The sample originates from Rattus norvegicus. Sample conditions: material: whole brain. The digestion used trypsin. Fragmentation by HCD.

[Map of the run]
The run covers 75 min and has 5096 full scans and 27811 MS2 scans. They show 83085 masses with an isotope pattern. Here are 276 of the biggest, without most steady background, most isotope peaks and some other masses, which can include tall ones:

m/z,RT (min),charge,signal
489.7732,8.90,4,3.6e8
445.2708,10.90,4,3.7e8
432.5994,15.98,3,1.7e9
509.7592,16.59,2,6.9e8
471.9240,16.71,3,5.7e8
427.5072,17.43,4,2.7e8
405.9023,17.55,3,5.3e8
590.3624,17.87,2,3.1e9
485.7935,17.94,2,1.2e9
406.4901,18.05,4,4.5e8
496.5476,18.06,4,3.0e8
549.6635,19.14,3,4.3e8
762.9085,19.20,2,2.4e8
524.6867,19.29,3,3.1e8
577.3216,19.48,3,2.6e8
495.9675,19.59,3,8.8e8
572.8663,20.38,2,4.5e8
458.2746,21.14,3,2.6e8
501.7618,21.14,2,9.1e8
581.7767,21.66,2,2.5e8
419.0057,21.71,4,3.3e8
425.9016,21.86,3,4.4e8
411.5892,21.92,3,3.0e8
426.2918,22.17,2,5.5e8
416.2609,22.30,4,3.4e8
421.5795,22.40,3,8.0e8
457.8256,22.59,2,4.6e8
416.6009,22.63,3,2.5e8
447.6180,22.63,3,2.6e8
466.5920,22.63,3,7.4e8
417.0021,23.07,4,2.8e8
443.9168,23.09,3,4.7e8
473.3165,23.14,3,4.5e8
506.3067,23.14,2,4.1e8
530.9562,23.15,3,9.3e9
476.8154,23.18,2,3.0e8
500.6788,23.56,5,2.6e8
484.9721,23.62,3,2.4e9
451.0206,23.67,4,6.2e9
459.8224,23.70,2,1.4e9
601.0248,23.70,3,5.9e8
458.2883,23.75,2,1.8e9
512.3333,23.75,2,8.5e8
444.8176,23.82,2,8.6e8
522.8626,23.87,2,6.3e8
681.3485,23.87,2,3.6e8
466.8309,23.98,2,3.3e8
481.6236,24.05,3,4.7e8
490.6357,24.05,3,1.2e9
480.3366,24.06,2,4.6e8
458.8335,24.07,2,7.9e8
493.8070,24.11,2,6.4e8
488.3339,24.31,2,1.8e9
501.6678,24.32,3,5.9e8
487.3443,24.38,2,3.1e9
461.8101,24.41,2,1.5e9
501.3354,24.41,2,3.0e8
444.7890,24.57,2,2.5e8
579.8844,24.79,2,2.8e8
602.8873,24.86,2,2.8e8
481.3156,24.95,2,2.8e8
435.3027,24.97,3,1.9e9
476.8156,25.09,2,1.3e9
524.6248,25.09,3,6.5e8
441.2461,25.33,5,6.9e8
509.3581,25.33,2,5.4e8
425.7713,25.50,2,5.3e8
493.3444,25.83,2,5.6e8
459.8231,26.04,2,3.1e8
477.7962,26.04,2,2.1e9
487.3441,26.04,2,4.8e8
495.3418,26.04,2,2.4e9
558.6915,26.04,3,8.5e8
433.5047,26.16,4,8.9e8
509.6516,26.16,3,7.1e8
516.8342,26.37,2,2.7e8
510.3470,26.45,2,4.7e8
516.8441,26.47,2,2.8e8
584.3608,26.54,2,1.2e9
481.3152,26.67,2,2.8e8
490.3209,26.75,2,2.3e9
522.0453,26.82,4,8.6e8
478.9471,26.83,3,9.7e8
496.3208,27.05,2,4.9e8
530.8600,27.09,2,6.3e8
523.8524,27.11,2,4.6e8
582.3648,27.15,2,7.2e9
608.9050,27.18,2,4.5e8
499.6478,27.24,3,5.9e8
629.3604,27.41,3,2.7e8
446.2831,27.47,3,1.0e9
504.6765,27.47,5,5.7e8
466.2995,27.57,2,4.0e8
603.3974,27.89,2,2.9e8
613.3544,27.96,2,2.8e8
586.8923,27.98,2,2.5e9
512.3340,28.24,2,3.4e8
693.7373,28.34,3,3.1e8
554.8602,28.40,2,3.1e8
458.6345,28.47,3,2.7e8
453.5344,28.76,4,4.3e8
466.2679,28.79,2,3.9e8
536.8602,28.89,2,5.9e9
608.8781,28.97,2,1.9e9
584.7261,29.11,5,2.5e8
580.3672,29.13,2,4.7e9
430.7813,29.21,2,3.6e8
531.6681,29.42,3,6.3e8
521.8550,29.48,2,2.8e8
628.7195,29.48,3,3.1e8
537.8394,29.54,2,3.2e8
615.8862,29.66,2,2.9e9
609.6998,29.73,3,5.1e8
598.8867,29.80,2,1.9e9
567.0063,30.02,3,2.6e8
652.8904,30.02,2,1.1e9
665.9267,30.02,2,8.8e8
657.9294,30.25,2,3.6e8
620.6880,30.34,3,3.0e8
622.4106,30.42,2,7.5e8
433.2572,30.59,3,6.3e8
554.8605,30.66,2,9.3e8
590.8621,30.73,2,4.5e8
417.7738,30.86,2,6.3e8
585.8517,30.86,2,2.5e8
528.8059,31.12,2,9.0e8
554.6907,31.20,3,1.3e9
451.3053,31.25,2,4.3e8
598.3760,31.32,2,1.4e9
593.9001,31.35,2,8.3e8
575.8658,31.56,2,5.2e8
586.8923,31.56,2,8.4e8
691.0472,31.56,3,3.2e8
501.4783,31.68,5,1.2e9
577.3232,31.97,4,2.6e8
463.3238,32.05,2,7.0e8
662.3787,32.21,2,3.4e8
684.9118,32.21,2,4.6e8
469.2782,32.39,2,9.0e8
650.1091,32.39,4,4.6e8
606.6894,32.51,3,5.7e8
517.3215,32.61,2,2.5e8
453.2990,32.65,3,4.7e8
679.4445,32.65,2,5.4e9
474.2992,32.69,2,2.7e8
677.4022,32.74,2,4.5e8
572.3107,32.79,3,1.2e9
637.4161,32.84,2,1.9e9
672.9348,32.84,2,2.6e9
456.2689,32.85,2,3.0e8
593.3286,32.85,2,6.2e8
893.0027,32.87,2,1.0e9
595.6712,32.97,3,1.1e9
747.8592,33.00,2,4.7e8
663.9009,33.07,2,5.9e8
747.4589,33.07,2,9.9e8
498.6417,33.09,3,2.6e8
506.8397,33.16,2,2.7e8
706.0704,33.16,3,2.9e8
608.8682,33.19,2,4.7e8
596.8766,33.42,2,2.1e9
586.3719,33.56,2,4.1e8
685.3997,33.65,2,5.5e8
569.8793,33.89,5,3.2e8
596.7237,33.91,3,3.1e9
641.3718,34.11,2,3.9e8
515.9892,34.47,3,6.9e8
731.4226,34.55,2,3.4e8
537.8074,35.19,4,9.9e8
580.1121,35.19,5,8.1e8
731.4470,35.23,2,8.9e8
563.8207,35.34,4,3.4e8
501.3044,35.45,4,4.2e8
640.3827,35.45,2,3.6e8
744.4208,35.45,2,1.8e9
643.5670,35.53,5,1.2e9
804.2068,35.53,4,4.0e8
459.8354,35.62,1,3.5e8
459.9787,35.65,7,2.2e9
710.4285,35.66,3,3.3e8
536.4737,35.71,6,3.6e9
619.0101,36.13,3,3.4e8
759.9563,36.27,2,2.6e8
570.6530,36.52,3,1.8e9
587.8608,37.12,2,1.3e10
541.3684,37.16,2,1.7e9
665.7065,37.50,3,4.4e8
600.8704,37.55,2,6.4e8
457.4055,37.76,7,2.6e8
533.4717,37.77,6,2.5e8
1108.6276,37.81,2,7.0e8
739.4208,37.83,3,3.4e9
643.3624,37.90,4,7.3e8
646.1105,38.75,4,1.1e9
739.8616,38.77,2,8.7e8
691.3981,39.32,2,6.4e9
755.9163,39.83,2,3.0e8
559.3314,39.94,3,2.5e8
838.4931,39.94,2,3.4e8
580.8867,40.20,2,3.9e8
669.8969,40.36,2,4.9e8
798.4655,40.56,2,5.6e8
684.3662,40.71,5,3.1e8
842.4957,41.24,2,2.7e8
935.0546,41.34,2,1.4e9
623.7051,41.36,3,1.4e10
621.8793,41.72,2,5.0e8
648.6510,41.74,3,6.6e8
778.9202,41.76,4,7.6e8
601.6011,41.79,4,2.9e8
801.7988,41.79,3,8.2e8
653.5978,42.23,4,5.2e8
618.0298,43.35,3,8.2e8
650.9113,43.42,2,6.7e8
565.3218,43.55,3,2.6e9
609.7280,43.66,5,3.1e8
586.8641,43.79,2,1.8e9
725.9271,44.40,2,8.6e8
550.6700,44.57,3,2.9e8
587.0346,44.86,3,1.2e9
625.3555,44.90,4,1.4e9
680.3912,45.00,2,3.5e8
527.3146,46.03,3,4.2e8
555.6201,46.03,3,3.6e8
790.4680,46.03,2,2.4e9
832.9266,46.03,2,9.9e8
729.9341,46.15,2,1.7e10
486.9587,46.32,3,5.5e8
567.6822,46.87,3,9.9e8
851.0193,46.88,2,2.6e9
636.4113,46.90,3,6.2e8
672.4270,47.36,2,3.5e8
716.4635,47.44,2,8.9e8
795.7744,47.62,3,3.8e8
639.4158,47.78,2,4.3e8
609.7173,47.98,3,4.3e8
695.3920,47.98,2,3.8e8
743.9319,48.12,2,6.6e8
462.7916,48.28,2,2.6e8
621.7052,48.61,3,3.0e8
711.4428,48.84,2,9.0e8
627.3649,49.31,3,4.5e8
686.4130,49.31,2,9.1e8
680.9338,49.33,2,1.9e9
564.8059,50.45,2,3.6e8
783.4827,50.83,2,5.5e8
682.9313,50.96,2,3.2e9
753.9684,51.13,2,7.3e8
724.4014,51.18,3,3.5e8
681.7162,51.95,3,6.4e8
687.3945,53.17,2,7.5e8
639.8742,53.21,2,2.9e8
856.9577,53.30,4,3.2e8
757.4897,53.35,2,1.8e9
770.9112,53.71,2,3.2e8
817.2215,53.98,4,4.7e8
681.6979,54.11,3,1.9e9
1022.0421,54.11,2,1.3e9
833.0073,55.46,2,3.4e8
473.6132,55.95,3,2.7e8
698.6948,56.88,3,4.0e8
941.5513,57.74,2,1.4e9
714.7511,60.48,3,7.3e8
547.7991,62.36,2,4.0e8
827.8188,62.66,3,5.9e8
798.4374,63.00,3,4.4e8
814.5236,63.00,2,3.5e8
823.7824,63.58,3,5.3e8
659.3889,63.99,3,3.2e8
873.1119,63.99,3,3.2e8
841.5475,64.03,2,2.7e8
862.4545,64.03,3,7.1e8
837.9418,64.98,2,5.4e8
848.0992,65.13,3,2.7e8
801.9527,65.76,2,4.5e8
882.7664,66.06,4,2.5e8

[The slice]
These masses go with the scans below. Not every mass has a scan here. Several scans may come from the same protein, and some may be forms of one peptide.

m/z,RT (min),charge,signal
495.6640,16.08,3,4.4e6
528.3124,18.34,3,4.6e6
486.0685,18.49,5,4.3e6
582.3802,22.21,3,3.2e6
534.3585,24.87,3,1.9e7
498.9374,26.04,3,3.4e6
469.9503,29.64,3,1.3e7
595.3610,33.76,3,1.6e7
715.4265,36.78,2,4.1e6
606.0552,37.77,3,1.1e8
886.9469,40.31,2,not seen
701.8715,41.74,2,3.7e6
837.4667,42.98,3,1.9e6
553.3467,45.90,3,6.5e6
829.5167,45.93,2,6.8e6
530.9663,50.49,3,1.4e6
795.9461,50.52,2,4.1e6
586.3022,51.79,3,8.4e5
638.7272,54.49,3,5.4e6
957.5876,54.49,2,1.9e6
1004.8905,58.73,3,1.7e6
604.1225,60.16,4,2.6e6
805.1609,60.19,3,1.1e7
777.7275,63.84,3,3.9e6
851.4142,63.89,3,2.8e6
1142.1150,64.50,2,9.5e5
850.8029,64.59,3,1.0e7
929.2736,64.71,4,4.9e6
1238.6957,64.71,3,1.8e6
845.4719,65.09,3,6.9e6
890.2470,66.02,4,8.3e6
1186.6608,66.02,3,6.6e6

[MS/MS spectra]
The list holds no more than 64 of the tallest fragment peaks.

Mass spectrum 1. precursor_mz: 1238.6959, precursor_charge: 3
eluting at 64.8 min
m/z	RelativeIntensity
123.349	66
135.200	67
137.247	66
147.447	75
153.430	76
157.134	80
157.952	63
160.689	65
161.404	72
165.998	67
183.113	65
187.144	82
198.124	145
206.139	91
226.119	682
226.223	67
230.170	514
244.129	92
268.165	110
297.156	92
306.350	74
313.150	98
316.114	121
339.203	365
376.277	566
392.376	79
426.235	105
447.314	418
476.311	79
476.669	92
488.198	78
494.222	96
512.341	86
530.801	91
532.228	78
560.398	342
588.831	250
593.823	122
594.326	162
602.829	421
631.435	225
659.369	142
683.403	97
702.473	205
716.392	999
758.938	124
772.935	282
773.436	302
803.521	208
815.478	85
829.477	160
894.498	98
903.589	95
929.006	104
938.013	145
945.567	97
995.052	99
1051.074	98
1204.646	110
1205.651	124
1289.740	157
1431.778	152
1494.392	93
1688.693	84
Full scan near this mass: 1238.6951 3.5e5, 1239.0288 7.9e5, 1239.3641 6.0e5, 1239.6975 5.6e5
Ion assignments: y1 +K(+229.16) (376.28), y2 +A (447.31), y3 +L (560.40), y4 +A (631.44), y5 +A (702.47), y6 +T (803.52), b8(2+) (530.80), b10 +GS (1204.65), b10(2+) (602.83), b11(2+) +I (659.37), b12 +N (1431.78), b12(2+) (716.39), b13(2+) +L (772.94), b14(2+) +L (829.48), b4-NH3 (683.40), b10-H2O(2+) (593.82), b16-NH3(2+) (929.01), int PQ-CO (198.12), int PQ (226.12), int TAA (244.13), int SPQ (313.15), int AED (316.11), int PQL (339.20), int SPQL (426.24), cleaved tag (230.17), b10-H2O(2+) M+1 (594.33), b13(2+) M+1 (773.44), b10 M+1 (1205.65)
Putative IDs:
1. (+229.16)-RLSNVSSSGSINLLESPQLATLAEDVTAALAK(+229.16) (confidence 90%)
From: Microtubule-associated protein 2 (Map2, P15146)

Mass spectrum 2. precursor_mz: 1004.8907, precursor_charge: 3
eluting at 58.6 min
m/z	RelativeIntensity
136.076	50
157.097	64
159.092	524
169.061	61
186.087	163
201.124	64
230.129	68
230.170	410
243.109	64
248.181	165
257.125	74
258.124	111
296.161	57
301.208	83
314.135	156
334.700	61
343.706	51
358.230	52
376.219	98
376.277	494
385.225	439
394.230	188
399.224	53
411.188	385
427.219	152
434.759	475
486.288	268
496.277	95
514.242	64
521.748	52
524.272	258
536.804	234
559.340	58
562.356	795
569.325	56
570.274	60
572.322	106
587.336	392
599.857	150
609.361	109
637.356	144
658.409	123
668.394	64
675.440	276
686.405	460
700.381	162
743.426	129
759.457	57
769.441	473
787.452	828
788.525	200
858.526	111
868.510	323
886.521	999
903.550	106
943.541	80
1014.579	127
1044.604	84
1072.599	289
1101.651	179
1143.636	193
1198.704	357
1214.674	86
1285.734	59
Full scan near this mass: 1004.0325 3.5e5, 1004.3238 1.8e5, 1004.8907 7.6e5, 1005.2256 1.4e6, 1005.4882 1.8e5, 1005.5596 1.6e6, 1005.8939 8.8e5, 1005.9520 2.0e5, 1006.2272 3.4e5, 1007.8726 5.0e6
Ion assignments: y1 +K(+229.16) (376.28), y2 +W (562.36), y3 +I (675.44), y4 +L (788.53), y5 +D (903.55), y7 +PT (1101.65), y8 +P (1198.70), y8(2+) (599.86), y9 +S (1285.73), b1 +(+229.16)-A (301.21), b2 +G (358.23), b3 +Q (486.29), b4 +T (587.34), b5 +V (686.41), b6 +T (787.45), b7 +V (886.52), b8 +W (1072.60), b9 +A (1143.64), b10 +A (1214.67), y3-NH3 (658.41), b4-H2O (569.33), b5-H2O (668.39), b6-H2O (769.44), b7-H2O (868.51), a4 (559.34), a6 (759.46), a7 (858.53), a8 (1044.60), int GV (157.10), int GQ (186.09), int TV (201.12), int WA-CO (230.13), int NAG (243.11), int AAN (257.13), int WA (258.12), int PPT (296.16), int PTD (314.14), int PPTD (411.19), int PTDL (427.22), int PPTDL (524.27), int PPTDLI (637.36), immonium W (159.09), cleaved tag (230.17)
Putative IDs:
1. (+229.16)-AGQTVTVWAANAGVTASPPTDLIWK(+229.16) (confidence 99%)
From: Lamin-B1 (Lmnb1, P70615)

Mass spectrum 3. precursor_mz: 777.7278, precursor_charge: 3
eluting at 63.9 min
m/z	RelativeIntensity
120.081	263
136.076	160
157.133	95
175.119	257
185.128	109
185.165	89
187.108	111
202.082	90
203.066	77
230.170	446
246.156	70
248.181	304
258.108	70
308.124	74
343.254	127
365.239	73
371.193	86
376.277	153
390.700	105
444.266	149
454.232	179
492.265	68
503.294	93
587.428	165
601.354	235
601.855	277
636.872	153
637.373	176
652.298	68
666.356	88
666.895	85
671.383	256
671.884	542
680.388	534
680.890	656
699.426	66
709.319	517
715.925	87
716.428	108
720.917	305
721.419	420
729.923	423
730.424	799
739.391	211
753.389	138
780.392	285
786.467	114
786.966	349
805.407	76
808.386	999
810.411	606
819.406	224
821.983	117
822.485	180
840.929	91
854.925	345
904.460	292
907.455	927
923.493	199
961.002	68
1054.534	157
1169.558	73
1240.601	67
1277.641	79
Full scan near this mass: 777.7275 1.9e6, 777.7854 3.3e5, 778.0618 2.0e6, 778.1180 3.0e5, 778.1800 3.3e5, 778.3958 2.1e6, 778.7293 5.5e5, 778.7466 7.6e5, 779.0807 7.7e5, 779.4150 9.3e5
Ion assignments: y1 +R (175.12), y2 +A (246.16), y5 +GSL (503.29), y6 +Y (666.36), y7 +S (753.39), y8 +G (810.41), y9 +L (923.49), y10 +M (1054.53), y11 +D (1169.56), y12 +A (1240.60), b2 +(+229.16)-FD (492.27), b3 +C(+57.02) (652.30), b4 +G (709.32), b5 +V (808.39), b6 +V (907.46), b10 (1277.64), a5 (780.39), int AAD (258.11), int GSY (308.12), int IAAD (371.19), immonium F (120.08), immonium Y (136.08), cleaved tag (230.17)
Putative IDs:
1. (+229.16)-FDC(+57.02)GVVIAADMLGSYGSLAR (confidence 99%)
From: Proteasome subunit beta type-4 (Psmb4, P34067)

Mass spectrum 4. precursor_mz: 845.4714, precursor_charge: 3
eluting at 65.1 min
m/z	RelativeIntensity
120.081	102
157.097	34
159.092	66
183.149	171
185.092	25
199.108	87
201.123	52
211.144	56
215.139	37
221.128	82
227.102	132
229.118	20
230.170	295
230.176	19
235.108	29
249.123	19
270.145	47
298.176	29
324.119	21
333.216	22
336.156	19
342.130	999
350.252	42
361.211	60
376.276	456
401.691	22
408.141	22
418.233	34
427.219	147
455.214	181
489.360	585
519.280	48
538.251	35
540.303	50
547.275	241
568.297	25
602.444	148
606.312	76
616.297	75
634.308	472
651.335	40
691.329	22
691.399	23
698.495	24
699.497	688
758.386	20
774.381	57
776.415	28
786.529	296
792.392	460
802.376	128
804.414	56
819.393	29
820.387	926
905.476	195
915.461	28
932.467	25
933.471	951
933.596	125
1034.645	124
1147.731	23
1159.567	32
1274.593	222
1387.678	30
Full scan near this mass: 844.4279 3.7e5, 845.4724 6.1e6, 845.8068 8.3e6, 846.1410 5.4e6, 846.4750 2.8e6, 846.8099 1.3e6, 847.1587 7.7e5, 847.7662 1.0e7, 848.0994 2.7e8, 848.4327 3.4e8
Ion assignments: y1 +K(+229.16) (376.28), y2 +L (489.36), y3 +I (602.44), y4 +P (699.50), y4(2+) (350.25), y5 +S (786.53), y6 +F (933.60), y7 +T (1034.65), y8 +L (1147.73), b1 +(+229.16)-M (361.21), b2 +G (418.23), b3 +E (547.28), b4 +S (634.31), b5 +W (820.39), b6 +I (933.47), b8 +PE (1159.57), b9 +D (1274.59), b10 +L (1387.68), b4-H2O (616.30), b5-H2O (802.38), b6-H2O (915.46), a1 (333.22), a3 (519.28), a4 (606.31), a5 (792.39), a6 (905.48), int SP-CO (157.10), int IP-CO (183.15), int SP (185.09), int PE-CO (199.11), int DL-CO (201.12), int IP (211.14), int LT (215.14), int TF-CO (221.13), int PE (227.10), int DL (229.12), int FS (235.11), int TF (249.12), int SPI (298.18), int PED-H2O (324.12), int TFS (336.16), int PED (342.13), int IPED (455.21), int PEDLL (568.30), immonium F (120.08), immonium W (159.09), cleaved tag (230.17)
Putative IDs:
1. (+229.16)-MGESWIPEDLLTFSPILK(+229.16) (confidence 99%)
From: COX15 homolog, cytochrome c oxidase assembly protein (Yeast), isoform CRA_a (Cox15, A6JHD6)

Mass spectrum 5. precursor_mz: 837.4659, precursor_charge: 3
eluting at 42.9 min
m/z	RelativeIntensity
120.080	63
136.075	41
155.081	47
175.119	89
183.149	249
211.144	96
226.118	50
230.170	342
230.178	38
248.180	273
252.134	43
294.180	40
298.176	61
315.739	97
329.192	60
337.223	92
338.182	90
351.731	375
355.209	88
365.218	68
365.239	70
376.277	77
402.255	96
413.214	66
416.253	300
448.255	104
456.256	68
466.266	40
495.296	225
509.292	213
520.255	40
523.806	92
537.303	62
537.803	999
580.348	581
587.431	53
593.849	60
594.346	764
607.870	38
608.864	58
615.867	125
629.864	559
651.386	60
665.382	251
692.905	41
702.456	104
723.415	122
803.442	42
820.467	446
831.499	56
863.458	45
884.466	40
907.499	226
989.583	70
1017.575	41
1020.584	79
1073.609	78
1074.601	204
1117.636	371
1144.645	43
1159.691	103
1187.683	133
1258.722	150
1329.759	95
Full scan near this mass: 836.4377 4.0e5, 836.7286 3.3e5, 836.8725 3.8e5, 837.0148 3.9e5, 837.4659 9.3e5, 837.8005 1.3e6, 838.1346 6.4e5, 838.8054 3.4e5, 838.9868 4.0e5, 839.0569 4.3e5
Ion assignments: y1 +R (175.12), y4 +TPM(+15.99) (520.26), y8 (884.47), b1 +(+229.16)-K(+229.16) (587.43), b2 +D (702.46), b2(2+) (351.73), b3 +E (831.50), b3(2+) (416.25), b4 +W (1017.58), b4(2+) (509.29), b5 +G (1074.60), b5(2+) (537.80), b6 +L (1187.68), b6(2+) (594.35), b7 +A (1258.72), b7(2+) (629.86), b8 +A (1329.76), b8(2+) (665.38), y3-CH4SO (355.21), y4-CH4SO (456.26), y7-CH4SO (723.42), y8-CH4SO (820.47), y9-CH4SO (907.50), y10-CH4SO (1020.58), y11-CH4SO (1117.64), a4 (989.58), a6 (1159.69), int PG (155.08), int PI-CO (183.15), int PI (211.14), int PGP (252.13), int PIS (298.18), int PGPL (365.22), int PGPLT (466.27), cleaved tag (230.17)
Putative IDs:
1. (+229.16)-K(+229.16)DEWGLAAPISPGPLTPM(+15.99)R (confidence 99%)
From: Microtubule-associated protein 2 (Map2, P15146)

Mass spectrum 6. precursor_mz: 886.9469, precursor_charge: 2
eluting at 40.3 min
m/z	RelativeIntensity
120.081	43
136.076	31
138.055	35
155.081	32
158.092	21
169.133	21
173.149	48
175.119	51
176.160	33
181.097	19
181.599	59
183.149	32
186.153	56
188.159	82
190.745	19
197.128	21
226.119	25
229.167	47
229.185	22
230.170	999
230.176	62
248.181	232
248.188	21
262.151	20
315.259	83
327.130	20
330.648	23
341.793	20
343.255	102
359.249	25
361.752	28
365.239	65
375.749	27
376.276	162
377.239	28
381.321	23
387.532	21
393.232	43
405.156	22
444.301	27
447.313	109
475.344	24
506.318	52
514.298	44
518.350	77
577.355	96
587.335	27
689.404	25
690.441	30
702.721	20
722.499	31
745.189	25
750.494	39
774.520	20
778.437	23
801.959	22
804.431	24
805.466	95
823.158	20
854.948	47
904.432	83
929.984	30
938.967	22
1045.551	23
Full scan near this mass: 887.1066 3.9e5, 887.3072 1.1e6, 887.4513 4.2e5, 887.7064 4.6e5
Ion assignments: y1 +R (175.12), y2 +S (262.15), b1 +(+229.16)-L (343.26), b2 +Y (506.32), b3 +A (577.36), b4 +L (690.44), b5 +D (805.47), y1-NH3 (158.09), y3-NH3 (405.16), y8-CH4SO (904.43), a1 (315.26), prec-CH4SO(2+) (854.95), immonium Y (136.08), cleaved tag (230.17)
Putative IDs:
1. (+229.16)-LYALDQM(+15.99)IASC(+57.02)SR (confidence 99%)
From: RB1-inducible coiled-coil protein 1 (Rb1cc1, D3ZHK4)

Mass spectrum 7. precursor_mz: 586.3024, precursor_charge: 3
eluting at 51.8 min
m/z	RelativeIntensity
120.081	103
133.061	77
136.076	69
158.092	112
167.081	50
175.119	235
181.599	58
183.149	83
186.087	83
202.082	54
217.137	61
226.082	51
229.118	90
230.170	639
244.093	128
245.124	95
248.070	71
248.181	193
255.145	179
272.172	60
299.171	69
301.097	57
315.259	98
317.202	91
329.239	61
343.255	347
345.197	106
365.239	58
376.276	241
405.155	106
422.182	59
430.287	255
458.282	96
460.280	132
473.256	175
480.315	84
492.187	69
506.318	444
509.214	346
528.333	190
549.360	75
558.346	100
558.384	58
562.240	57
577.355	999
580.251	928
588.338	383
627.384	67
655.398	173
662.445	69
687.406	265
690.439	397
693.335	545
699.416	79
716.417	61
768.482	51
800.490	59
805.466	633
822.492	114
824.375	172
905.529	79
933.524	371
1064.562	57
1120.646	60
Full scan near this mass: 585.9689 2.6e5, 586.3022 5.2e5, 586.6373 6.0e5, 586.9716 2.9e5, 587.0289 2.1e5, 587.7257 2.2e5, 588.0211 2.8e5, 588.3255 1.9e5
Against scan 6, this peptide measures about 15.99 Da lighter. The peaks in common include scan 6's b1, b2, b3, b4, b5 and y1.
Ion assignments: y1 +R (175.12), y3 +C(+57.02)S (422.18), y4 +S (509.21), y5 +A (580.25), y6 +I (693.34), y7 +M (824.38), b1 +(+229.16)-L (343.26), b2 +Y (506.32), b3 +A (577.36), b4 +L (690.44), b5 +D (805.47), b6 +Q (933.52), b7 +M (1064.56), y1-NH3 (158.09), y2-NH3 (245.12), y3-NH3 (405.16), y4-NH3 (492.19), y5-H2O (562.24), a1 (315.26), a3 (549.36), a4 (662.45), a6 (905.53), int LD (229.12), int DQ (244.09), int SC(+57.02) (248.07), immonium Y (136.08), cleaved tag (230.17)
Putative IDs:
1. (+229.16)-LYALDQMIASC(+57.02)SR (confidence 99%)
From: RB1-inducible coiled-coil protein 1 (Rb1cc1, D3ZHK4)

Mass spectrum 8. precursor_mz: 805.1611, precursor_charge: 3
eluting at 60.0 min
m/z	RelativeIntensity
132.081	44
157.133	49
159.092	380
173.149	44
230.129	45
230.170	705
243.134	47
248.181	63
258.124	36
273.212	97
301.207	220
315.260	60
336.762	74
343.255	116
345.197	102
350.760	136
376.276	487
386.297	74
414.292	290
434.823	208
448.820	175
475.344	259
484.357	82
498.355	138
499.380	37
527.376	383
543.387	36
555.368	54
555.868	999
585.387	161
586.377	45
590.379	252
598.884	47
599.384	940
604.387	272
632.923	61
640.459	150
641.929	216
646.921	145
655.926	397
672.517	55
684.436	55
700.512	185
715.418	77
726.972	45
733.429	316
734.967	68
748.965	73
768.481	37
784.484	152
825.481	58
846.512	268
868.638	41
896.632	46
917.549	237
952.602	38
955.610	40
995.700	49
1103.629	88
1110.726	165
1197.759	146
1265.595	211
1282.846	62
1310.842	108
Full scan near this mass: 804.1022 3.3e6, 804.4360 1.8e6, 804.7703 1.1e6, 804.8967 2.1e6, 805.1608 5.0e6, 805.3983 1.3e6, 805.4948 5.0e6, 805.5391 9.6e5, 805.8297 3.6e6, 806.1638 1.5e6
Ion assignments: y1 +K(+229.16) (376.28), y2 +V (475.34), y3 +E (604.39), y4 +E (733.43), y5 +L (846.51), y6 +A (917.55), y7 +W (1103.63), b1 +(+229.16)-I (343.26), b2 +K(+229.16) (700.51), b2(2+) (350.76), b4 +PV (896.63), b4(2+) (448.82), b5 +V (995.70), b5(2+) (498.36), b6 +D (1110.73), b6(2+) (555.87), b7 +S (1197.76), b7(2+) (599.38), b8 +L (1310.84), b8(2+) (655.93), b9(2+) +W (748.97), b10(2+) +A (784.48), y3-H2O (586.38), y4-H2O (715.42), b7-H2O(2+) (590.38), b8-H2O(2+) (646.92), a1 (315.26), a2 (672.52), a4 (868.64), a8 (1282.85), int WA-CO (230.13), int LE (243.13), int WA (258.12), immonium W (159.09), cleaved tag (230.17)
Putative IDs:
1. (+229.16)-IK(+229.16)PVVDSLWALEEVK(+229.16) (confidence 99%)
From: Vesicle amine transport 1-like (Vat1l, M0R3N4)

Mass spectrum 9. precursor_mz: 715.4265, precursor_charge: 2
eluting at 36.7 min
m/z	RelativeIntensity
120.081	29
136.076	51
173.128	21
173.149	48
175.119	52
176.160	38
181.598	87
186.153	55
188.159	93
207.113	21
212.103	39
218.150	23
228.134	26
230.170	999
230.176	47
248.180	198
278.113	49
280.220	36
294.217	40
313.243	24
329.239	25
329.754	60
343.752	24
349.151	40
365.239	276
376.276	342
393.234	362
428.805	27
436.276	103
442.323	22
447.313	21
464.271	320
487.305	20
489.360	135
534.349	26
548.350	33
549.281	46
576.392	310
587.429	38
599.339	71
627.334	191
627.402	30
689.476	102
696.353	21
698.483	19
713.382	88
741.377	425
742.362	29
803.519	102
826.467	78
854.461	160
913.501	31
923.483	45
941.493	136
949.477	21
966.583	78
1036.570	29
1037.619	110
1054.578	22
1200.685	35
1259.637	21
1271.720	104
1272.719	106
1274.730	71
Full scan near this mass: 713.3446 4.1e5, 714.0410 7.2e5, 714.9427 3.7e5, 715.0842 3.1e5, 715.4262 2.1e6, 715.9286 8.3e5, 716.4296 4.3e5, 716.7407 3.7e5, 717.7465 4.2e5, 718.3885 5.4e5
Ion assignments: y1 +K(+229.16) (376.28), y2 +L (489.36), y3 +S (576.39), y4 +I (689.48), y5 +N (803.52), y6 +Y (966.58), y7 +A (1037.62), b1 +(+229.16)-Y (393.23), b2 +A (464.27), b3 +Y (627.33), b4 +N (741.38), b5 +I (854.46), b6 +S (941.49), b7 +L (1054.58), b6-H2O (923.48), b7-H2O (1036.57), a1 (365.24), a2 (436.28), a3 (599.34), a4 (713.38), a5 (826.47), a6 (913.50), int NI (228.13), int YN (278.11), int AYN (349.15), immonium Y (136.08), cleaved tag (230.17)
Putative IDs:
1. (+229.16)-YAYNISLK(+229.16) (confidence 99%)
From: Translation initiation factor eIF2B subunit epsilon (Eif2b5, Q64350)

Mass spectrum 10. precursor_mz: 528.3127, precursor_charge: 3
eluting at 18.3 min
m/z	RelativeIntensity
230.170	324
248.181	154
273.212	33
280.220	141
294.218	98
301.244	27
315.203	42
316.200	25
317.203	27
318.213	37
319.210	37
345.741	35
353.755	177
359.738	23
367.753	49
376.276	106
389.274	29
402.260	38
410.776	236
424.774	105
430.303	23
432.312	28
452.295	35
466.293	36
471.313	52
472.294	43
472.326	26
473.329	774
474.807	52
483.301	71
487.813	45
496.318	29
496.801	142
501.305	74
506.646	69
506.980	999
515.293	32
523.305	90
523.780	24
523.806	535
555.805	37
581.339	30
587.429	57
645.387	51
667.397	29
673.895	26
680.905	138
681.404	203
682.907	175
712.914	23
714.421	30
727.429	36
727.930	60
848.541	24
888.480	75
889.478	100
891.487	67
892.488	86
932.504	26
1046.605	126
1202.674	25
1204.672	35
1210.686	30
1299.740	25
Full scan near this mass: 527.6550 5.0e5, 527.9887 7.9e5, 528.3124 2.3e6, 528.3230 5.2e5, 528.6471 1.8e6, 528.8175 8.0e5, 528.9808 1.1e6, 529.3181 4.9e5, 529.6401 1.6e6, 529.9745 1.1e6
Ion assignments: y1 +K(+229.16) (376.28), y2 +P (473.33), b1 +(+229.16)-K(+229.16) (587.43), b1(2+) (294.22), b2(2+) +F (367.75), b3 +N (848.54), b3(2+) (424.77), b5(2+) +M(+15.99)D (555.81), y6-CH4SO (932.50), b5-CH4SO (1046.61), prec-CH4SO(3+) (506.98), cleaved tag (230.17)
Putative IDs:
1. (+229.16)-K(+229.16)FNM(+15.99)DPK(+229.16) (confidence 95%)
From: Cytohesin-1 (Cyth1, P97694) (or a close relative)

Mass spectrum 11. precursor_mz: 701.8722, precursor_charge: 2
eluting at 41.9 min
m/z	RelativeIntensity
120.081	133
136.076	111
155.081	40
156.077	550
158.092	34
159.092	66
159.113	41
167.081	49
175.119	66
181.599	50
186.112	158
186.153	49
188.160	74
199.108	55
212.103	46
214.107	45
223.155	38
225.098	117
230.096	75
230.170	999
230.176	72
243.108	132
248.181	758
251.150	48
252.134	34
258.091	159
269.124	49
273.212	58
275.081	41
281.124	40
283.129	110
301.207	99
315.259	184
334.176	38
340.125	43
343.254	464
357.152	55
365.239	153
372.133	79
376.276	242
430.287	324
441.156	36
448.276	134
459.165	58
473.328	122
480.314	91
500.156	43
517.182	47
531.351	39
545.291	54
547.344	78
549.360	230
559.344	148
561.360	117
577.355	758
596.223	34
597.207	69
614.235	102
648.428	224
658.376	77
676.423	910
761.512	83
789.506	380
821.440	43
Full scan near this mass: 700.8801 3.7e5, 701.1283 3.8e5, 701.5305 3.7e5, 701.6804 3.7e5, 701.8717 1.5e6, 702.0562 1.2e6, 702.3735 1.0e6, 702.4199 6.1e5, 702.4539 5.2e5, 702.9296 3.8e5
Ion assignments: y1 +H (156.08), y2 +S (243.11), y3 +N (357.15), y4 +C(+57.02) (517.18), y5 +P (614.24), b1 +(+229.16)-I (343.25), b2 +S (430.29), b3 +F (577.36), b4 +V (676.42), b5 +I (789.51), y2-H2O (225.10), y3-NH3 (340.13), y4-NH3 (500.16), y5-H2O (596.22), y5-NH3 (597.21), b3-H2O (559.34), a1 (315.26), a3 (549.36), a4 (648.43), a5 (761.51), int PC(+57.02)-CO (230.10), int PC(+57.02) (258.09), int C(+57.02)N (275.08), int SFV (334.18), int PC(+57.02)N (372.13), int PC(+57.02)NS (459.17), immonium F (120.08), cleaved tag (230.17)
Putative IDs:
1. (+229.16)-ISFVIPC(+57.02)NSH (confidence 99%)
From: Scrapie-responsive protein 1 (Scrg1, Q9Z0K6)

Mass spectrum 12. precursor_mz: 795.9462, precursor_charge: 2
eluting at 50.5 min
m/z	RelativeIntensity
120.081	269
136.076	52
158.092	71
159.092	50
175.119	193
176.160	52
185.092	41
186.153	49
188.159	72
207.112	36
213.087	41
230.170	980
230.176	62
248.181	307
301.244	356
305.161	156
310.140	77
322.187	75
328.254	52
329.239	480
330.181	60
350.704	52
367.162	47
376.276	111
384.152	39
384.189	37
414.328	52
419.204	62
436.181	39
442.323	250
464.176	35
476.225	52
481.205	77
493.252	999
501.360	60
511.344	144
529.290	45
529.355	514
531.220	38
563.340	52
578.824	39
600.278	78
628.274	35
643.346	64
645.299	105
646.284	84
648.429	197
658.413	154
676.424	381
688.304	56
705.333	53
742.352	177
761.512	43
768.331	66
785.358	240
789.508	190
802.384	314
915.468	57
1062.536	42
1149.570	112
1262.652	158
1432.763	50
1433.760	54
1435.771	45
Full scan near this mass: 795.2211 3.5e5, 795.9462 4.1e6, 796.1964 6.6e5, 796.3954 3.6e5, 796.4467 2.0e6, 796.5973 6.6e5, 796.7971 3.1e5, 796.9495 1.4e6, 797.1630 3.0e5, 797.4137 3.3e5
Ion assignments: y1 +R (175.12), y2 +F (322.19), y4 +GN (493.25), y6 +PD (705.33), y7 +P (802.38), y8 +I (915.47), y9 +F (1062.54), y10 +S (1149.57), y11 +L (1262.65), b1 +(+229.16)-V (329.24), b2 +L (442.32), b3 +S (529.36), b4 +F (676.42), b5 +I (789.51), y1-NH3 (158.09), y2-NH3 (305.16), y3-NH3 (419.20), y4-NH3 (476.23), y6-NH3 (688.30), y7-NH3 (785.36), b3-H2O (511.34), b4-H2O (658.41), a1 (301.24), a2 (414.33), a3 (501.36), a4 (648.43), a5 (761.51), int PD-CO (185.09), int PD (213.09), int PPD (310.14), int PPDG (367.16), int PDGN (384.15), int PPDGN (481.21), int PDGNF (531.22), int PPDGNF (628.27), immonium F (120.08), cleaved tag (230.17)
Putative IDs:
1. (+229.16)-VLSFIPPDGNFR (confidence 99%)
From: AP-3 complex subunit mu-1 (Ap3m1, P53676)

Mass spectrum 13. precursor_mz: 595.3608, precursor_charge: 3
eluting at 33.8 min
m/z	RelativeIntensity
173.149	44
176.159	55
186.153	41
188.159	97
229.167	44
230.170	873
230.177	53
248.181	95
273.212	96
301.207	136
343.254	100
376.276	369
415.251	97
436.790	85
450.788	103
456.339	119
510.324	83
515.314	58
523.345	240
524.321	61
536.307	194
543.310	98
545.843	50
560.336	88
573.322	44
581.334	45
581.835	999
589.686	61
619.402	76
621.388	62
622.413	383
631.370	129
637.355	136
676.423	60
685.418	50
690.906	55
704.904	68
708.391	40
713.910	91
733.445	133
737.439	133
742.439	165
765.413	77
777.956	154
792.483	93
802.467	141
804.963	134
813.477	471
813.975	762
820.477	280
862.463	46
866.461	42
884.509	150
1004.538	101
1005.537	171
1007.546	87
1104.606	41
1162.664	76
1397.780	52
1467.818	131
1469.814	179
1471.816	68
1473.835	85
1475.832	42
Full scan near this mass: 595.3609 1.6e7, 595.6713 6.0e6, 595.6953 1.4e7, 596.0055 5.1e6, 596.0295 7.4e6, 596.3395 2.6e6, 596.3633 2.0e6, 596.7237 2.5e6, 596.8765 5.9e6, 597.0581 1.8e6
Ion assignments: y1 +K(+229.16) (376.28), y2 +F (523.35), y3 +V (622.41), y4 +D (737.44), y5 +F (884.51), y6(2+) +K(+229.16) (621.39), y7(2+) +Q (685.42), y8(2+) +N (742.44), b1 +(+229.16)-A (301.21), b2 +N (415.25), b3 +Q (543.31), b4(2+) +K(+229.16) (450.79), b5(2+) +F (524.32), b6 +D (1162.66), b6(2+) (581.84), b7(2+) +V (631.37), b8(2+) +F (704.90), b6-NH3(2+) (573.32), a1 (273.21), a3 (515.31), prec-NH3(3+) (589.69), cleaved tag (230.17)
Putative IDs:
1. (+229.16)-ANQK(+229.16)FDVFK(+229.16) (confidence 99%)
From: Cystatin-B (Cstb, P01041)
Likely also present: (+229.16)-IIYGGSVTGATC(+57.02)K(+229.16), charge 3, m/z 595.67; its peaks: b2 (456.34), y2 (536.31), b3 (619.40), y3 (637.36), b4 (676.42), y4 (708.39), b5 (733.45), y5 (765.41), b6 (820.48), y6 (866.46)

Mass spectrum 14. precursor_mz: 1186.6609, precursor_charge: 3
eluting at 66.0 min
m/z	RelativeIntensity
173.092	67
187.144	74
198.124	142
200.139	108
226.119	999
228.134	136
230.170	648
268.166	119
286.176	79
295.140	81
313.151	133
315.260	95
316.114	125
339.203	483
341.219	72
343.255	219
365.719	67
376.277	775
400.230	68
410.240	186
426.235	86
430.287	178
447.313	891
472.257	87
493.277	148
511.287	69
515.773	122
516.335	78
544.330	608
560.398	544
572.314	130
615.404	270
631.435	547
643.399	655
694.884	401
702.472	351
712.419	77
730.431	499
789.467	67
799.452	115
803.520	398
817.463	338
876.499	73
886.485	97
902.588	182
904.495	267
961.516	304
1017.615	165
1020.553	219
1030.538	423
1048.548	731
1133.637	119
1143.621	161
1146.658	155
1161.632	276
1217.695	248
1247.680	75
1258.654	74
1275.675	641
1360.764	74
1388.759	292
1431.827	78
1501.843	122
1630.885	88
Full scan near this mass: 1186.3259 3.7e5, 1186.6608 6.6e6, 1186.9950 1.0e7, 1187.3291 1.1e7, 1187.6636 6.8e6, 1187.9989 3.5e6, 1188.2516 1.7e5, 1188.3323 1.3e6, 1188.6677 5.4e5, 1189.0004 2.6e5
Relative to scan 1, this peptide measures about 156.10 Da lighter. Recurring here: scan 1's y1, y2, y3, y4, y5 and y6. Shifted by that mass: that scan's b10 to 1048.55 (b9 here), b12 to 1275.68 (b11 here).
Ion assignments: y1 +K(+229.16) (376.28), y2 +A (447.31), y3 +L (560.40), y4 +A (631.44), y5 +A (702.47), y6 +T (803.52), y7 +V (902.59), y8 +D (1017.62), y9 +E (1146.66), y10 +A (1217.70), y12 +TL (1431.83), b1 +(+229.16)-L (343.26), b2 +S (430.29), b3 +N (544.33), b4 +V (643.40), b5 +S (730.43), b6 +S (817.46), b7 +S (904.50), b8 +G (961.52), b9 +S (1048.55), b10 +I (1161.63), b11 +N (1275.68), b12 +L (1388.76), b13 +L (1501.84), b14 +E (1630.89), y18-NH3(2+) (1020.55), y20-NH3(2+) (1133.64), b5-H2O (712.42), b6-H2O (799.45), b7-H2O (886.49), b9-H2O (1030.54), b10-H2O (1143.62), b11-NH3 (1258.65), a1 (315.26), a3 (516.34), a4 (615.40), a6 (789.47), a7 (876.50), a11 (1247.68), a12 (1360.76), int AT (173.09), int PQ-CO (198.12), int IN-CO (200.14), int PQ (226.12), int IN (228.13), int LAT-H2O (268.17), int LAT (286.18), int SPQ-H2O (295.14), int SPQ (313.15), int AED (316.11), int PQL (339.20), int INL (341.22), int PQLA (410.24), int SPQL (426.24), int PQLAT (511.29), cleaved tag (230.17)
Putative IDs:
1. (+229.16)-LSNVSSSGSINLLESPQLATLAEDVTAALAK(+229.16) (confidence 99%)
From: Microtubule-associated protein 2 (Map2, P15146)

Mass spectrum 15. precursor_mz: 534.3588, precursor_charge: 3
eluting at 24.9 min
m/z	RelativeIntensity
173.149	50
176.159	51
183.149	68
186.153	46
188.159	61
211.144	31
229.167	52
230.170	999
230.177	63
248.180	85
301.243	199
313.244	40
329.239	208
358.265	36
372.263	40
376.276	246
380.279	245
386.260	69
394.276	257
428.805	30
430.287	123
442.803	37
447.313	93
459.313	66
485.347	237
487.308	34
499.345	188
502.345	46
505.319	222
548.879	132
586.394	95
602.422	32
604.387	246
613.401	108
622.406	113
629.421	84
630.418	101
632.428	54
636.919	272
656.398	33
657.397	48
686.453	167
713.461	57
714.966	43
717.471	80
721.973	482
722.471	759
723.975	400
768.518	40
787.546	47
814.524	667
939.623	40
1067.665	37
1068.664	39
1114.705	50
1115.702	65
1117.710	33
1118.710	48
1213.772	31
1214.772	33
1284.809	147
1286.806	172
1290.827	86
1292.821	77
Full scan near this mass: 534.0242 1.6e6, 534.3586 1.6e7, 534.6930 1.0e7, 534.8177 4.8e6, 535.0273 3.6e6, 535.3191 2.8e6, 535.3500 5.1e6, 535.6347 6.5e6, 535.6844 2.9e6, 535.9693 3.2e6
Ion assignments: y1 +K(+229.16) (376.28), y2 +E (505.32), y3 +V (604.39), y4 +I (717.47), y5 +P (814.52), y6(2+) +K(+229.16) (586.39), y7(2+) +T (636.92), b1 +(+229.16)-V (329.24), b2 +T (430.29), b3 +K(+229.16) (787.55), b3(2+) (394.28), b4(2+) +P (442.80), b5(2+) +I (499.35), b6(2+) +V (548.88), b7(2+) +E (613.40), y1-H2O (358.27), y2-H2O (487.31), a1 (301.24), cleaved tag (230.17)
Putative IDs:
1. (+229.16)-VTK(+229.16)PIVEK(+229.16) (confidence 99%)
From: Sodium channel protein type 1 subunit alpha (Scn1a, P04774)

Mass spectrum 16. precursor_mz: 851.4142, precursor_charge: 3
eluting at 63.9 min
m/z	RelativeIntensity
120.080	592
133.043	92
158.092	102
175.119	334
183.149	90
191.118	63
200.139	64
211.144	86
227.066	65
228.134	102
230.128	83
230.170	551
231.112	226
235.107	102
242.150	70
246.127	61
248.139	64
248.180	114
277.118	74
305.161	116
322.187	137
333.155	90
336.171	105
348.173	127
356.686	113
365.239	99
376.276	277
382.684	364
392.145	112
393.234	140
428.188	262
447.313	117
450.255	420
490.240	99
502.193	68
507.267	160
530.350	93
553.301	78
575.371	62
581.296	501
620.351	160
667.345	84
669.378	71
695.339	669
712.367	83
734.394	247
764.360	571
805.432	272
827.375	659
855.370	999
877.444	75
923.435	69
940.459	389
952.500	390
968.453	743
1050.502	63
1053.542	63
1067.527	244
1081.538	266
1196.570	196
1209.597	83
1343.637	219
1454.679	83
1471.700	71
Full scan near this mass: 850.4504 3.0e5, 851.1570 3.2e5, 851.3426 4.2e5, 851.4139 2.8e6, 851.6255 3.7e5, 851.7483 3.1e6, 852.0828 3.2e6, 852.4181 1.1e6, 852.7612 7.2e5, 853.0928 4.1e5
Ion assignments: y1 +R (175.12), y2 +F (322.19), y4 +NA (507.27), y5 +L (620.35), y6 +N (734.39), y7 +A (805.43), y8 +F (952.50), y9 +D (1067.53), y10 +E (1196.57), y11 +F (1343.64), y12 +Q (1471.70), b1 +(+229.16)-Y (393.23), b2 +G (450.26), b3 +M (581.30), b4 +N (695.34), b5 +C(+57.02) (855.37), b6 +L (968.45), b7 +I (1081.54), b8 +Q (1209.60), y1-NH3 (158.09), y2-NH3 (305.16), y4-NH3 (490.24), y9-NH3 (1050.50), y12-NH3 (1454.68), a1 (365.24), a3 (553.30), a4 (667.35), a5 (827.38), a6 (940.46), a7 (1053.54), int NL-CO (200.14), int NL (228.13), int IQ (242.15), int FE (277.12), int FAN (333.16), int FED (392.15), immonium F (120.08), immonium C(cam) (133.04), cleaved tag (230.17)
Putative IDs:
1. (+229.16)-YGMNC(+57.02)LIQFEDFANLNAFR (confidence 99%)
From: NADP-dependent malic enzyme (Me1, P13697)

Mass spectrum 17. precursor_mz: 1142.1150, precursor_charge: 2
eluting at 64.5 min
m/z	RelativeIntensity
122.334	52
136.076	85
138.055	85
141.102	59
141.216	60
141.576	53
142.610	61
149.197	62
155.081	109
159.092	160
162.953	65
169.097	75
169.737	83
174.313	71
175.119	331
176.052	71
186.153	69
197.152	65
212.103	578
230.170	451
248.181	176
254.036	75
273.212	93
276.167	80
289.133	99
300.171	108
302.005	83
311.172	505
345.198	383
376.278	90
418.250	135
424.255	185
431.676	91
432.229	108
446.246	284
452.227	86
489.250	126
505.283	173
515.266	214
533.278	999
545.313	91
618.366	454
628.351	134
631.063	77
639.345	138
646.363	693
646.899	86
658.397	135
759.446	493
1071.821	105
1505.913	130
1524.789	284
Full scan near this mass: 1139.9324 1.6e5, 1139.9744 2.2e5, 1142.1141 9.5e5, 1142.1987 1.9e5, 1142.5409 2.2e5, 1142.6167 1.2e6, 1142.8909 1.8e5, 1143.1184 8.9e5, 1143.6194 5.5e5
Ion assignments: y1 +R (175.12), y2 +T (276.17), y5 +YTV (639.35), y12 (1524.79), b1 +(+229.16)-D (345.20), b2 +T (446.25), b3 +S (533.28), b4 +L (646.36), b5 +I (759.45), b3-H2O (515.27), b4-H2O (628.35), a2 (418.25), a3 (505.28), a4 (618.37), int PN (212.10), int LW (300.17), int PNV (311.17), int IPNV (424.26), immonium Y (136.08), immonium W (159.09), cleaved tag (230.17)
Putative IDs:
1. (+229.16)-DTSLIPNVLWFEYTVTR (confidence 98%)
From: Dolichyldiphosphatase (Dolpp1, A0ABK0KX86)

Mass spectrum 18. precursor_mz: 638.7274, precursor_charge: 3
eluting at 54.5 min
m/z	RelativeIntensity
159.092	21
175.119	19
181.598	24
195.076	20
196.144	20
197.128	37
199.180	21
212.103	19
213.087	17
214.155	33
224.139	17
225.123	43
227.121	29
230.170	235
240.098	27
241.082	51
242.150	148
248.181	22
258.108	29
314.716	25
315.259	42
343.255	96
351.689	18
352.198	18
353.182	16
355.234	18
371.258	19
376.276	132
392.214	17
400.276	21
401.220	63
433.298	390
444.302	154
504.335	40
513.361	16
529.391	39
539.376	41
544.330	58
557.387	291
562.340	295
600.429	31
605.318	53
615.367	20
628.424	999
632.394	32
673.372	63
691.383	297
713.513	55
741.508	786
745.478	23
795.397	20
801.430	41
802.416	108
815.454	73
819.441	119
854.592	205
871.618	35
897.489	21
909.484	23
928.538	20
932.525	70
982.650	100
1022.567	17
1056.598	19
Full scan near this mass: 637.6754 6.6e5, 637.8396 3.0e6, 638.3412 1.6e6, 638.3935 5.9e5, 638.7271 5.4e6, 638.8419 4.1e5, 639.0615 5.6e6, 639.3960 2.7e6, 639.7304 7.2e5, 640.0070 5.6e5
Ion assignments: y1 +K(+229.16) (376.28), y2 +G (433.30), y3 +E (562.34), y4 +E (691.38), y5 +Q (819.44), y6 +L (932.53), b1 +(+229.16)-I (343.26), b2 +T (444.30), b3 +I (557.39), b4 +A (628.42), b5 +I (741.51), b6 +L (854.59), b7 +Q (982.65), y3-H2O (544.33), y4-H2O (673.37), y5-H2O (801.43), y5-NH3 (802.42), y5-H2O(2+) (401.22), b3-H2O (539.38), a1 (315.26), a3 (529.39), a4 (600.43), a5 (713.51), int LQ-CO (214.16), int QE-H2O (240.10), int LQ (242.15), int QE (258.11), int ILQ (355.23), cleaved tag (230.17)
Putative IDs:
1. (+229.16)-ITIAILQLQEEGK(+229.16) (confidence 99%)
From: Glutamate receptor ionotropic, kainate 2 (Grik2, P42260) (or a close relative)

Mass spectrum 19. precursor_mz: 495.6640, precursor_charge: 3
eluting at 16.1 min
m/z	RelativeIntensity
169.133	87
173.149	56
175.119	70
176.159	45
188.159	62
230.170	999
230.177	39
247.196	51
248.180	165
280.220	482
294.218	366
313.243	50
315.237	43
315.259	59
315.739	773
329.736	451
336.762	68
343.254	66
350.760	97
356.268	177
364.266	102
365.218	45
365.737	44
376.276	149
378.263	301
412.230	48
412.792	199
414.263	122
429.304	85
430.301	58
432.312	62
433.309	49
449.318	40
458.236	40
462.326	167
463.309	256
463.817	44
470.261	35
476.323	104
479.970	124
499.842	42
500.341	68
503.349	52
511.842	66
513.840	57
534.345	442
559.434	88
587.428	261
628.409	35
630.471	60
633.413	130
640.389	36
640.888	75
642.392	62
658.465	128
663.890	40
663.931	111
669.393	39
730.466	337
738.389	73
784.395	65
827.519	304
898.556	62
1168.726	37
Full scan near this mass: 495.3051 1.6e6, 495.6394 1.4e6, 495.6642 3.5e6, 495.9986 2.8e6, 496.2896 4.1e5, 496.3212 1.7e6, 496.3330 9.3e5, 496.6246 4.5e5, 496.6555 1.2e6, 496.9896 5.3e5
Ion assignments: y1 +K(+229.16) (376.28), y2 +S (463.31), y3 +A (534.35), y4 +V (633.41), y5 +P (730.47), y5(2+) (365.74), y6 +P (827.52), y6(2+) (414.26), y7 +A (898.56), b1 +(+229.16)-K(+229.16) (587.43), b1(2+) (294.22), b2 +A (658.47), b2(2+) (329.74), b3(2+) +P (378.26), b5(2+) +PV (476.32), b6(2+) +A (511.84), a1 (559.43), a2 (630.47), int APPV (365.22), cleaved tag (230.17)
Putative IDs:
1. (+229.16)-K(+229.16)APPVASK(+229.16) (confidence 99%)
From: Isoform L of Band 4.1-like protein 1 (Epb41l1, Q9WTP0-2) (or a close relative)

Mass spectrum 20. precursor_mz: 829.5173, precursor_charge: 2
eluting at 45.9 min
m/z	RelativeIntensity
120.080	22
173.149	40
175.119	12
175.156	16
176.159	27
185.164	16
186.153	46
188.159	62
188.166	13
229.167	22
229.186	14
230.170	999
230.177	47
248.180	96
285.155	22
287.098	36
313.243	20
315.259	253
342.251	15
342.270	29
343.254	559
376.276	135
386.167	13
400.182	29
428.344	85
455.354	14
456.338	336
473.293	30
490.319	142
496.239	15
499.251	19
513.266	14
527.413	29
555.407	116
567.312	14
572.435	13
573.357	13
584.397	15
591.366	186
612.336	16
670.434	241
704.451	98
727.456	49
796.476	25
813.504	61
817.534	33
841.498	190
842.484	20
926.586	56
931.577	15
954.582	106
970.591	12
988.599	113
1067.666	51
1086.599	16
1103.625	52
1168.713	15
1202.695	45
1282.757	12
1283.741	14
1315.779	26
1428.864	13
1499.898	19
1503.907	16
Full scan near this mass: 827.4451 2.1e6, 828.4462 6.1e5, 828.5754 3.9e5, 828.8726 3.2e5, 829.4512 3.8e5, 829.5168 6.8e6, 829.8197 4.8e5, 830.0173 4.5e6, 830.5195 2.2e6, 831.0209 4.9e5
Ion assignments: y1 +K(+229.16) (376.28), y2 +N (490.32), y3 +T (591.37), y4 +L (704.45), y5 +L (817.53), y6 +N (931.58), y7 +G (988.60), y8 +D (1103.63), y9 +V (1202.70), y10 +I (1315.78), b1 +(+229.16)-L (343.25), b2 +I (456.34), b3 +V (555.41), b4 +D (670.43), b5 +G (727.46), b6 +N (841.50), b7 +L (954.58), b8 +L (1067.67), b9 +T (1168.71), b10 +N (1282.76), y2-NH3 (473.29), y3-H2O (573.36), y7-H2O (970.59), y8-NH3 (1086.60), a1 (315.26), a2 (428.34), a3 (527.41), a6 (813.50), a7 (926.59), int GNL (285.16), int DGN (287.10), int VDGN (386.17), int DGNL (400.18), cleaved tag (230.17)
Putative IDs:
1. (+229.16)-LIVDGNLLTNK(+229.16) (confidence 99%)
From: Leucine-rich repeat transmembrane protein FLRT2 (Flrt2, D3ZTV3)

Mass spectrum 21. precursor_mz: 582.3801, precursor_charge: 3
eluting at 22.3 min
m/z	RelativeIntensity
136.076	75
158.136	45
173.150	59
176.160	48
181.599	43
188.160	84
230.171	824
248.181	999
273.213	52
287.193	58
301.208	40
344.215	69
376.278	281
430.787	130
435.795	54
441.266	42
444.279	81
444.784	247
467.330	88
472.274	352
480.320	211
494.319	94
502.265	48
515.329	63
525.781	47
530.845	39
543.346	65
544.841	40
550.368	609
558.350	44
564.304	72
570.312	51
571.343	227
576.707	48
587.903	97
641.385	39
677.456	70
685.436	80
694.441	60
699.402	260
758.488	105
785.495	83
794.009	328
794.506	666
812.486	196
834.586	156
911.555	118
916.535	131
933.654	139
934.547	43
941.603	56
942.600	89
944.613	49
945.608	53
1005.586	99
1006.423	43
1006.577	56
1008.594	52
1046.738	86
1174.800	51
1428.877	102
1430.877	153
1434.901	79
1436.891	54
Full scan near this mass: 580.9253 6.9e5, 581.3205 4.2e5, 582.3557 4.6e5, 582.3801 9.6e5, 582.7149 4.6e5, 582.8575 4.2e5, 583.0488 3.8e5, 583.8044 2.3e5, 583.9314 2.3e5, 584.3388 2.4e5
Ion assignments: y1 +K(+229.16) (376.28), y3 +TK(+229.16) (834.59), y4 +V (933.65), y4(2+) (467.33), y5 +I (1046.74), y6 +Q (1174.80), y6(2+) (587.90), b1 +(+229.16)-G (287.19), b2 +G (344.22), b3 +Q (472.27), b4 +V (571.34), b5 +Q (699.40), b6 +I (812.49), b7 +V (911.56), b9(2+) +TK(+229.16) (685.44), a3 (444.28), a4 (543.35), prec-NH3(3+) (576.71), cleaved tag (230.17)
Putative IDs:
1. (+229.16)-GGQVQIVTK(+229.16)K(+229.16) (confidence 99%)
From: a variant or close relative of Microtubule-associated protein 2 (Map2, P15146)

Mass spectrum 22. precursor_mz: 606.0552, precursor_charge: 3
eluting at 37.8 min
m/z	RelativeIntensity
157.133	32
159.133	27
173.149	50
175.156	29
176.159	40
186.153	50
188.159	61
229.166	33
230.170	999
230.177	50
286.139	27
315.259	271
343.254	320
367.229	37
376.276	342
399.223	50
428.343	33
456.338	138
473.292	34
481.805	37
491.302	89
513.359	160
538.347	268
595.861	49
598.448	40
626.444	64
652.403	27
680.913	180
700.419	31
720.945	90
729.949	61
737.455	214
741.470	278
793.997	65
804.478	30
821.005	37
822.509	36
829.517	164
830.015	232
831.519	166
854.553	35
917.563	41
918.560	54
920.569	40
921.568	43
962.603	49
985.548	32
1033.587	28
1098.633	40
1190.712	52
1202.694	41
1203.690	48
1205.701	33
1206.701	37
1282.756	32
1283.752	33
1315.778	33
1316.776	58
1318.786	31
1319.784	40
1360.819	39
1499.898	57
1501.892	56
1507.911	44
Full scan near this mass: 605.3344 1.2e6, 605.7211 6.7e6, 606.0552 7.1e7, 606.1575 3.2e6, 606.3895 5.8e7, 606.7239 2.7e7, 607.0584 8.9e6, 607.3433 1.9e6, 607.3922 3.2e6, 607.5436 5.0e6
Ion assignments: y1 +K(+229.16) (376.28), y2 +D (491.30), y4 +NK(+229.16) (962.60), y4(2+) (481.81), y5(2+) +I (538.35), y6 +D (1190.71), y6(2+) (595.86), y7(2+) +I (652.40), y8 +G (1360.82), y8(2+) (680.91), y9(2+) +I (737.46), b1 +(+229.16)-I (343.25), b2 +I (456.34), b3 +G (513.36), b4 +I (626.44), b5 +D (741.47), b6 +I (854.55), b9(2+) +NK(+229.16)D (720.95), y2-H2O (473.29), a1 (315.26), a2 (428.34), a4 (598.45), int GID (286.14), int IGID (399.22), int DINK(+229.16) (700.42), cleaved tag (230.17)
Putative IDs:
1. (+229.16)-IIGIDINK(+229.16)DK(+229.16) (confidence 99%)
From: Alcohol dehydrogenase class-3 (Adh5, P12711) (or a close relative)

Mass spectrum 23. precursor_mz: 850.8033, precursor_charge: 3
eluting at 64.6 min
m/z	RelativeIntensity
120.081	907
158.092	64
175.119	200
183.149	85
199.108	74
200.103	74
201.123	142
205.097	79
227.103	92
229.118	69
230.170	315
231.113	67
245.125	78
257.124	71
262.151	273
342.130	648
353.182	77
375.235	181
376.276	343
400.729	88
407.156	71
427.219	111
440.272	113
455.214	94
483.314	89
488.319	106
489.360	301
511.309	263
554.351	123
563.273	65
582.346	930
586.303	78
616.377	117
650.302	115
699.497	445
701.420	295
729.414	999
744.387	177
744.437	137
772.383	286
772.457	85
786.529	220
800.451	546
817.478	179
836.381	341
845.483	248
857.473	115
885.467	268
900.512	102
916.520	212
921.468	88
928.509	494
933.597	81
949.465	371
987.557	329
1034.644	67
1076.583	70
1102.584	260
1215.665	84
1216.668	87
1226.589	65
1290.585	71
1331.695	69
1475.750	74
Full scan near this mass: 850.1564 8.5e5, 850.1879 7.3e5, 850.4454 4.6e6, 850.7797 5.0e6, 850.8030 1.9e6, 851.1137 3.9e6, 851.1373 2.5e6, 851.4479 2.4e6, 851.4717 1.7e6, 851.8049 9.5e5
Against scan 4, the neutral mass is about 16.00 Da heavier. The peaks in common include scan 4's y1, y2, y4, y5, y6 and y7. Shifted by that mass: that scan's b3 to 563.27, b4 to 650.30, b5 to 836.38, b6 to 949.47, b9 to 1290.59.
Ion assignments: y1 +K(+229.16) (376.28), y2 +L (489.36), y4 +PI (699.50), y5 +S (786.53), y6 +F (933.60), y7 +T (1034.64), b3 +(+229.16)-M(+15.99)GE (563.27), b4 +S (650.30), b5 +W (836.38), b6 +I (949.47), b9 +PED (1290.59), y11-NH3(2+) (744.44), b4-CH4SO (586.30), b5-CH4SO (772.38), b6-CH4SO (885.47), b9-CH4SO (1226.59), a6 (921.47), int PED (342.13), int IPED (455.21), immonium F (120.08), cleaved tag (230.17)
Putative IDs:
1. (+229.16)-M(+15.99)GESWIPEDLLTFSPILK(+229.16) (confidence 99%)
From: COX15 homolog, cytochrome c oxidase assembly protein (Yeast), isoform CRA_a (Cox15, A6JHD6)

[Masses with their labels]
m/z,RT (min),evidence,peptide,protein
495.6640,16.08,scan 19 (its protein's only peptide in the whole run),(+229.16)-K(+229.16)APPVASK(+229.16),Epb41l1 (or a close relative) (rests on one peptide)
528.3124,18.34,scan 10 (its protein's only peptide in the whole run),(+229.16)-K(+229.16)FNM(+15.99)DPK(+229.16),Cyth1 (or a close relative) (rests on one peptide)
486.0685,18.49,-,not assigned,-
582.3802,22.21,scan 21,(+229.16)-GGQVQIVTK(+229.16)K(+229.16),a variant or close relative of Map2
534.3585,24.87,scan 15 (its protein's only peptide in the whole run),(+229.16)-VTK(+229.16)PIVEK(+229.16),Scn1a (rests on one peptide)
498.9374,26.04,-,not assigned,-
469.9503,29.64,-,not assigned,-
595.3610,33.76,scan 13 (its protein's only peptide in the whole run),(+229.16)-ANQK(+229.16)FDVFK(+229.16),Cstb (rests on one peptide)
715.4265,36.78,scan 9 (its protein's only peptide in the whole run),(+229.16)-YAYNISLK(+229.16),Eif2b5 (rests on one peptide)
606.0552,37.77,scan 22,(+229.16)-IIGIDINK(+229.16)DK(+229.16),Adh5 (or a close relative)
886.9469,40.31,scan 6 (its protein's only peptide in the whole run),(+229.16)-LYALDQM(+15.99)IASC(+57.02)SR,Rb1cc1 (rests on one peptide)
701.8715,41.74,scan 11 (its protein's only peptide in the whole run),(+229.16)-ISFVIPC(+57.02)NSH,Scrg1 (rests on one peptide)
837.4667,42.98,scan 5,(+229.16)-K(+229.16)DEWGLAAPISPGPLTPM(+15.99)R,Map2
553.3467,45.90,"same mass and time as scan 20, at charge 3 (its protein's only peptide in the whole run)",(+229.16)-LIVDGNLLTNK(+229.16),Flrt2 (rests on one peptide)
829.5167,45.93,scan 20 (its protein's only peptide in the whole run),(+229.16)-LIVDGNLLTNK(+229.16),Flrt2 (rests on one peptide)
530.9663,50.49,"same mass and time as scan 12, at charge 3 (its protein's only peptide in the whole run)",(+229.16)-VLSFIPPDGNFR,Ap3m1 (rests on one peptide)
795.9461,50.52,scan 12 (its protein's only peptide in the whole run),(+229.16)-VLSFIPPDGNFR,Ap3m1 (rests on one peptide)
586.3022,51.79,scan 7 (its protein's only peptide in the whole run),(+229.16)-LYALDQMIASC(+57.02)SR,Rb1cc1 (rests on one peptide)
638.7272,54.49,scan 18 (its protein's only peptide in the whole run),(+229.16)-ITIAILQLQEEGK(+229.16),Grik2 (or a close relative) (rests on one peptide)
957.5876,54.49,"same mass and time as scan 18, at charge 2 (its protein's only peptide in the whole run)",(+229.16)-ITIAILQLQEEGK(+229.16),Grik2 (or a close relative) (rests on one peptide)
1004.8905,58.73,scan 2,(+229.16)-AGQTVTVWAANAGVTASPPTDLIWK(+229.16),Lmnb1
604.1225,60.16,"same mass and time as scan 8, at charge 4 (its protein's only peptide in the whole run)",(+229.16)-IK(+229.16)PVVDSLWALEEVK(+229.16),Vat1l (rests on one peptide)
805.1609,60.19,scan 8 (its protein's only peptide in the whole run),(+229.16)-IK(+229.16)PVVDSLWALEEVK(+229.16),Vat1l (rests on one peptide)
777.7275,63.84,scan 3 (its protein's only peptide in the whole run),(+229.16)-FDC(+57.02)GVVIAADMLGSYGSLAR,Psmb4 (rests on one peptide)
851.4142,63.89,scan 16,(+229.16)-YGMNC(+57.02)LIQFEDFANLNAFR,Me1
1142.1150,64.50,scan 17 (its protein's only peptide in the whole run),(+229.16)-DTSLIPNVLWFEYTVTR,Dolpp1 (rests on one peptide)
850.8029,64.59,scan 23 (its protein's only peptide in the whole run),(+229.16)-M(+15.99)GESWIPEDLLTFSPILK(+229.16),Cox15 (rests on one peptide)
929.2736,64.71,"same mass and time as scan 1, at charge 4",(+229.16)-RLSNVSSSGSINLLESPQLATLAEDVTAALAK(+229.16),Map2
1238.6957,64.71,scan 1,(+229.16)-RLSNVSSSGSINLLESPQLATLAEDVTAALAK(+229.16),Map2
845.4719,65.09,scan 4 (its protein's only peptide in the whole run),(+229.16)-MGESWIPEDLLTFSPILK(+229.16),Cox15 (rests on one peptide)
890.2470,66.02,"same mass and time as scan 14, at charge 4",(+229.16)-LSNVSSSGSINLLESPQLATLAEDVTAALAK(+229.16),Map2
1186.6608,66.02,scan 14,(+229.16)-LSNVSSSGSINLLESPQLATLAEDVTAALAK(+229.16),Map2

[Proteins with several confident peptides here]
- Scans 1, 5, 14 and 21: 4 peptides of Microtubule-associated protein 2 (Map2, P15146) or of its close relatives.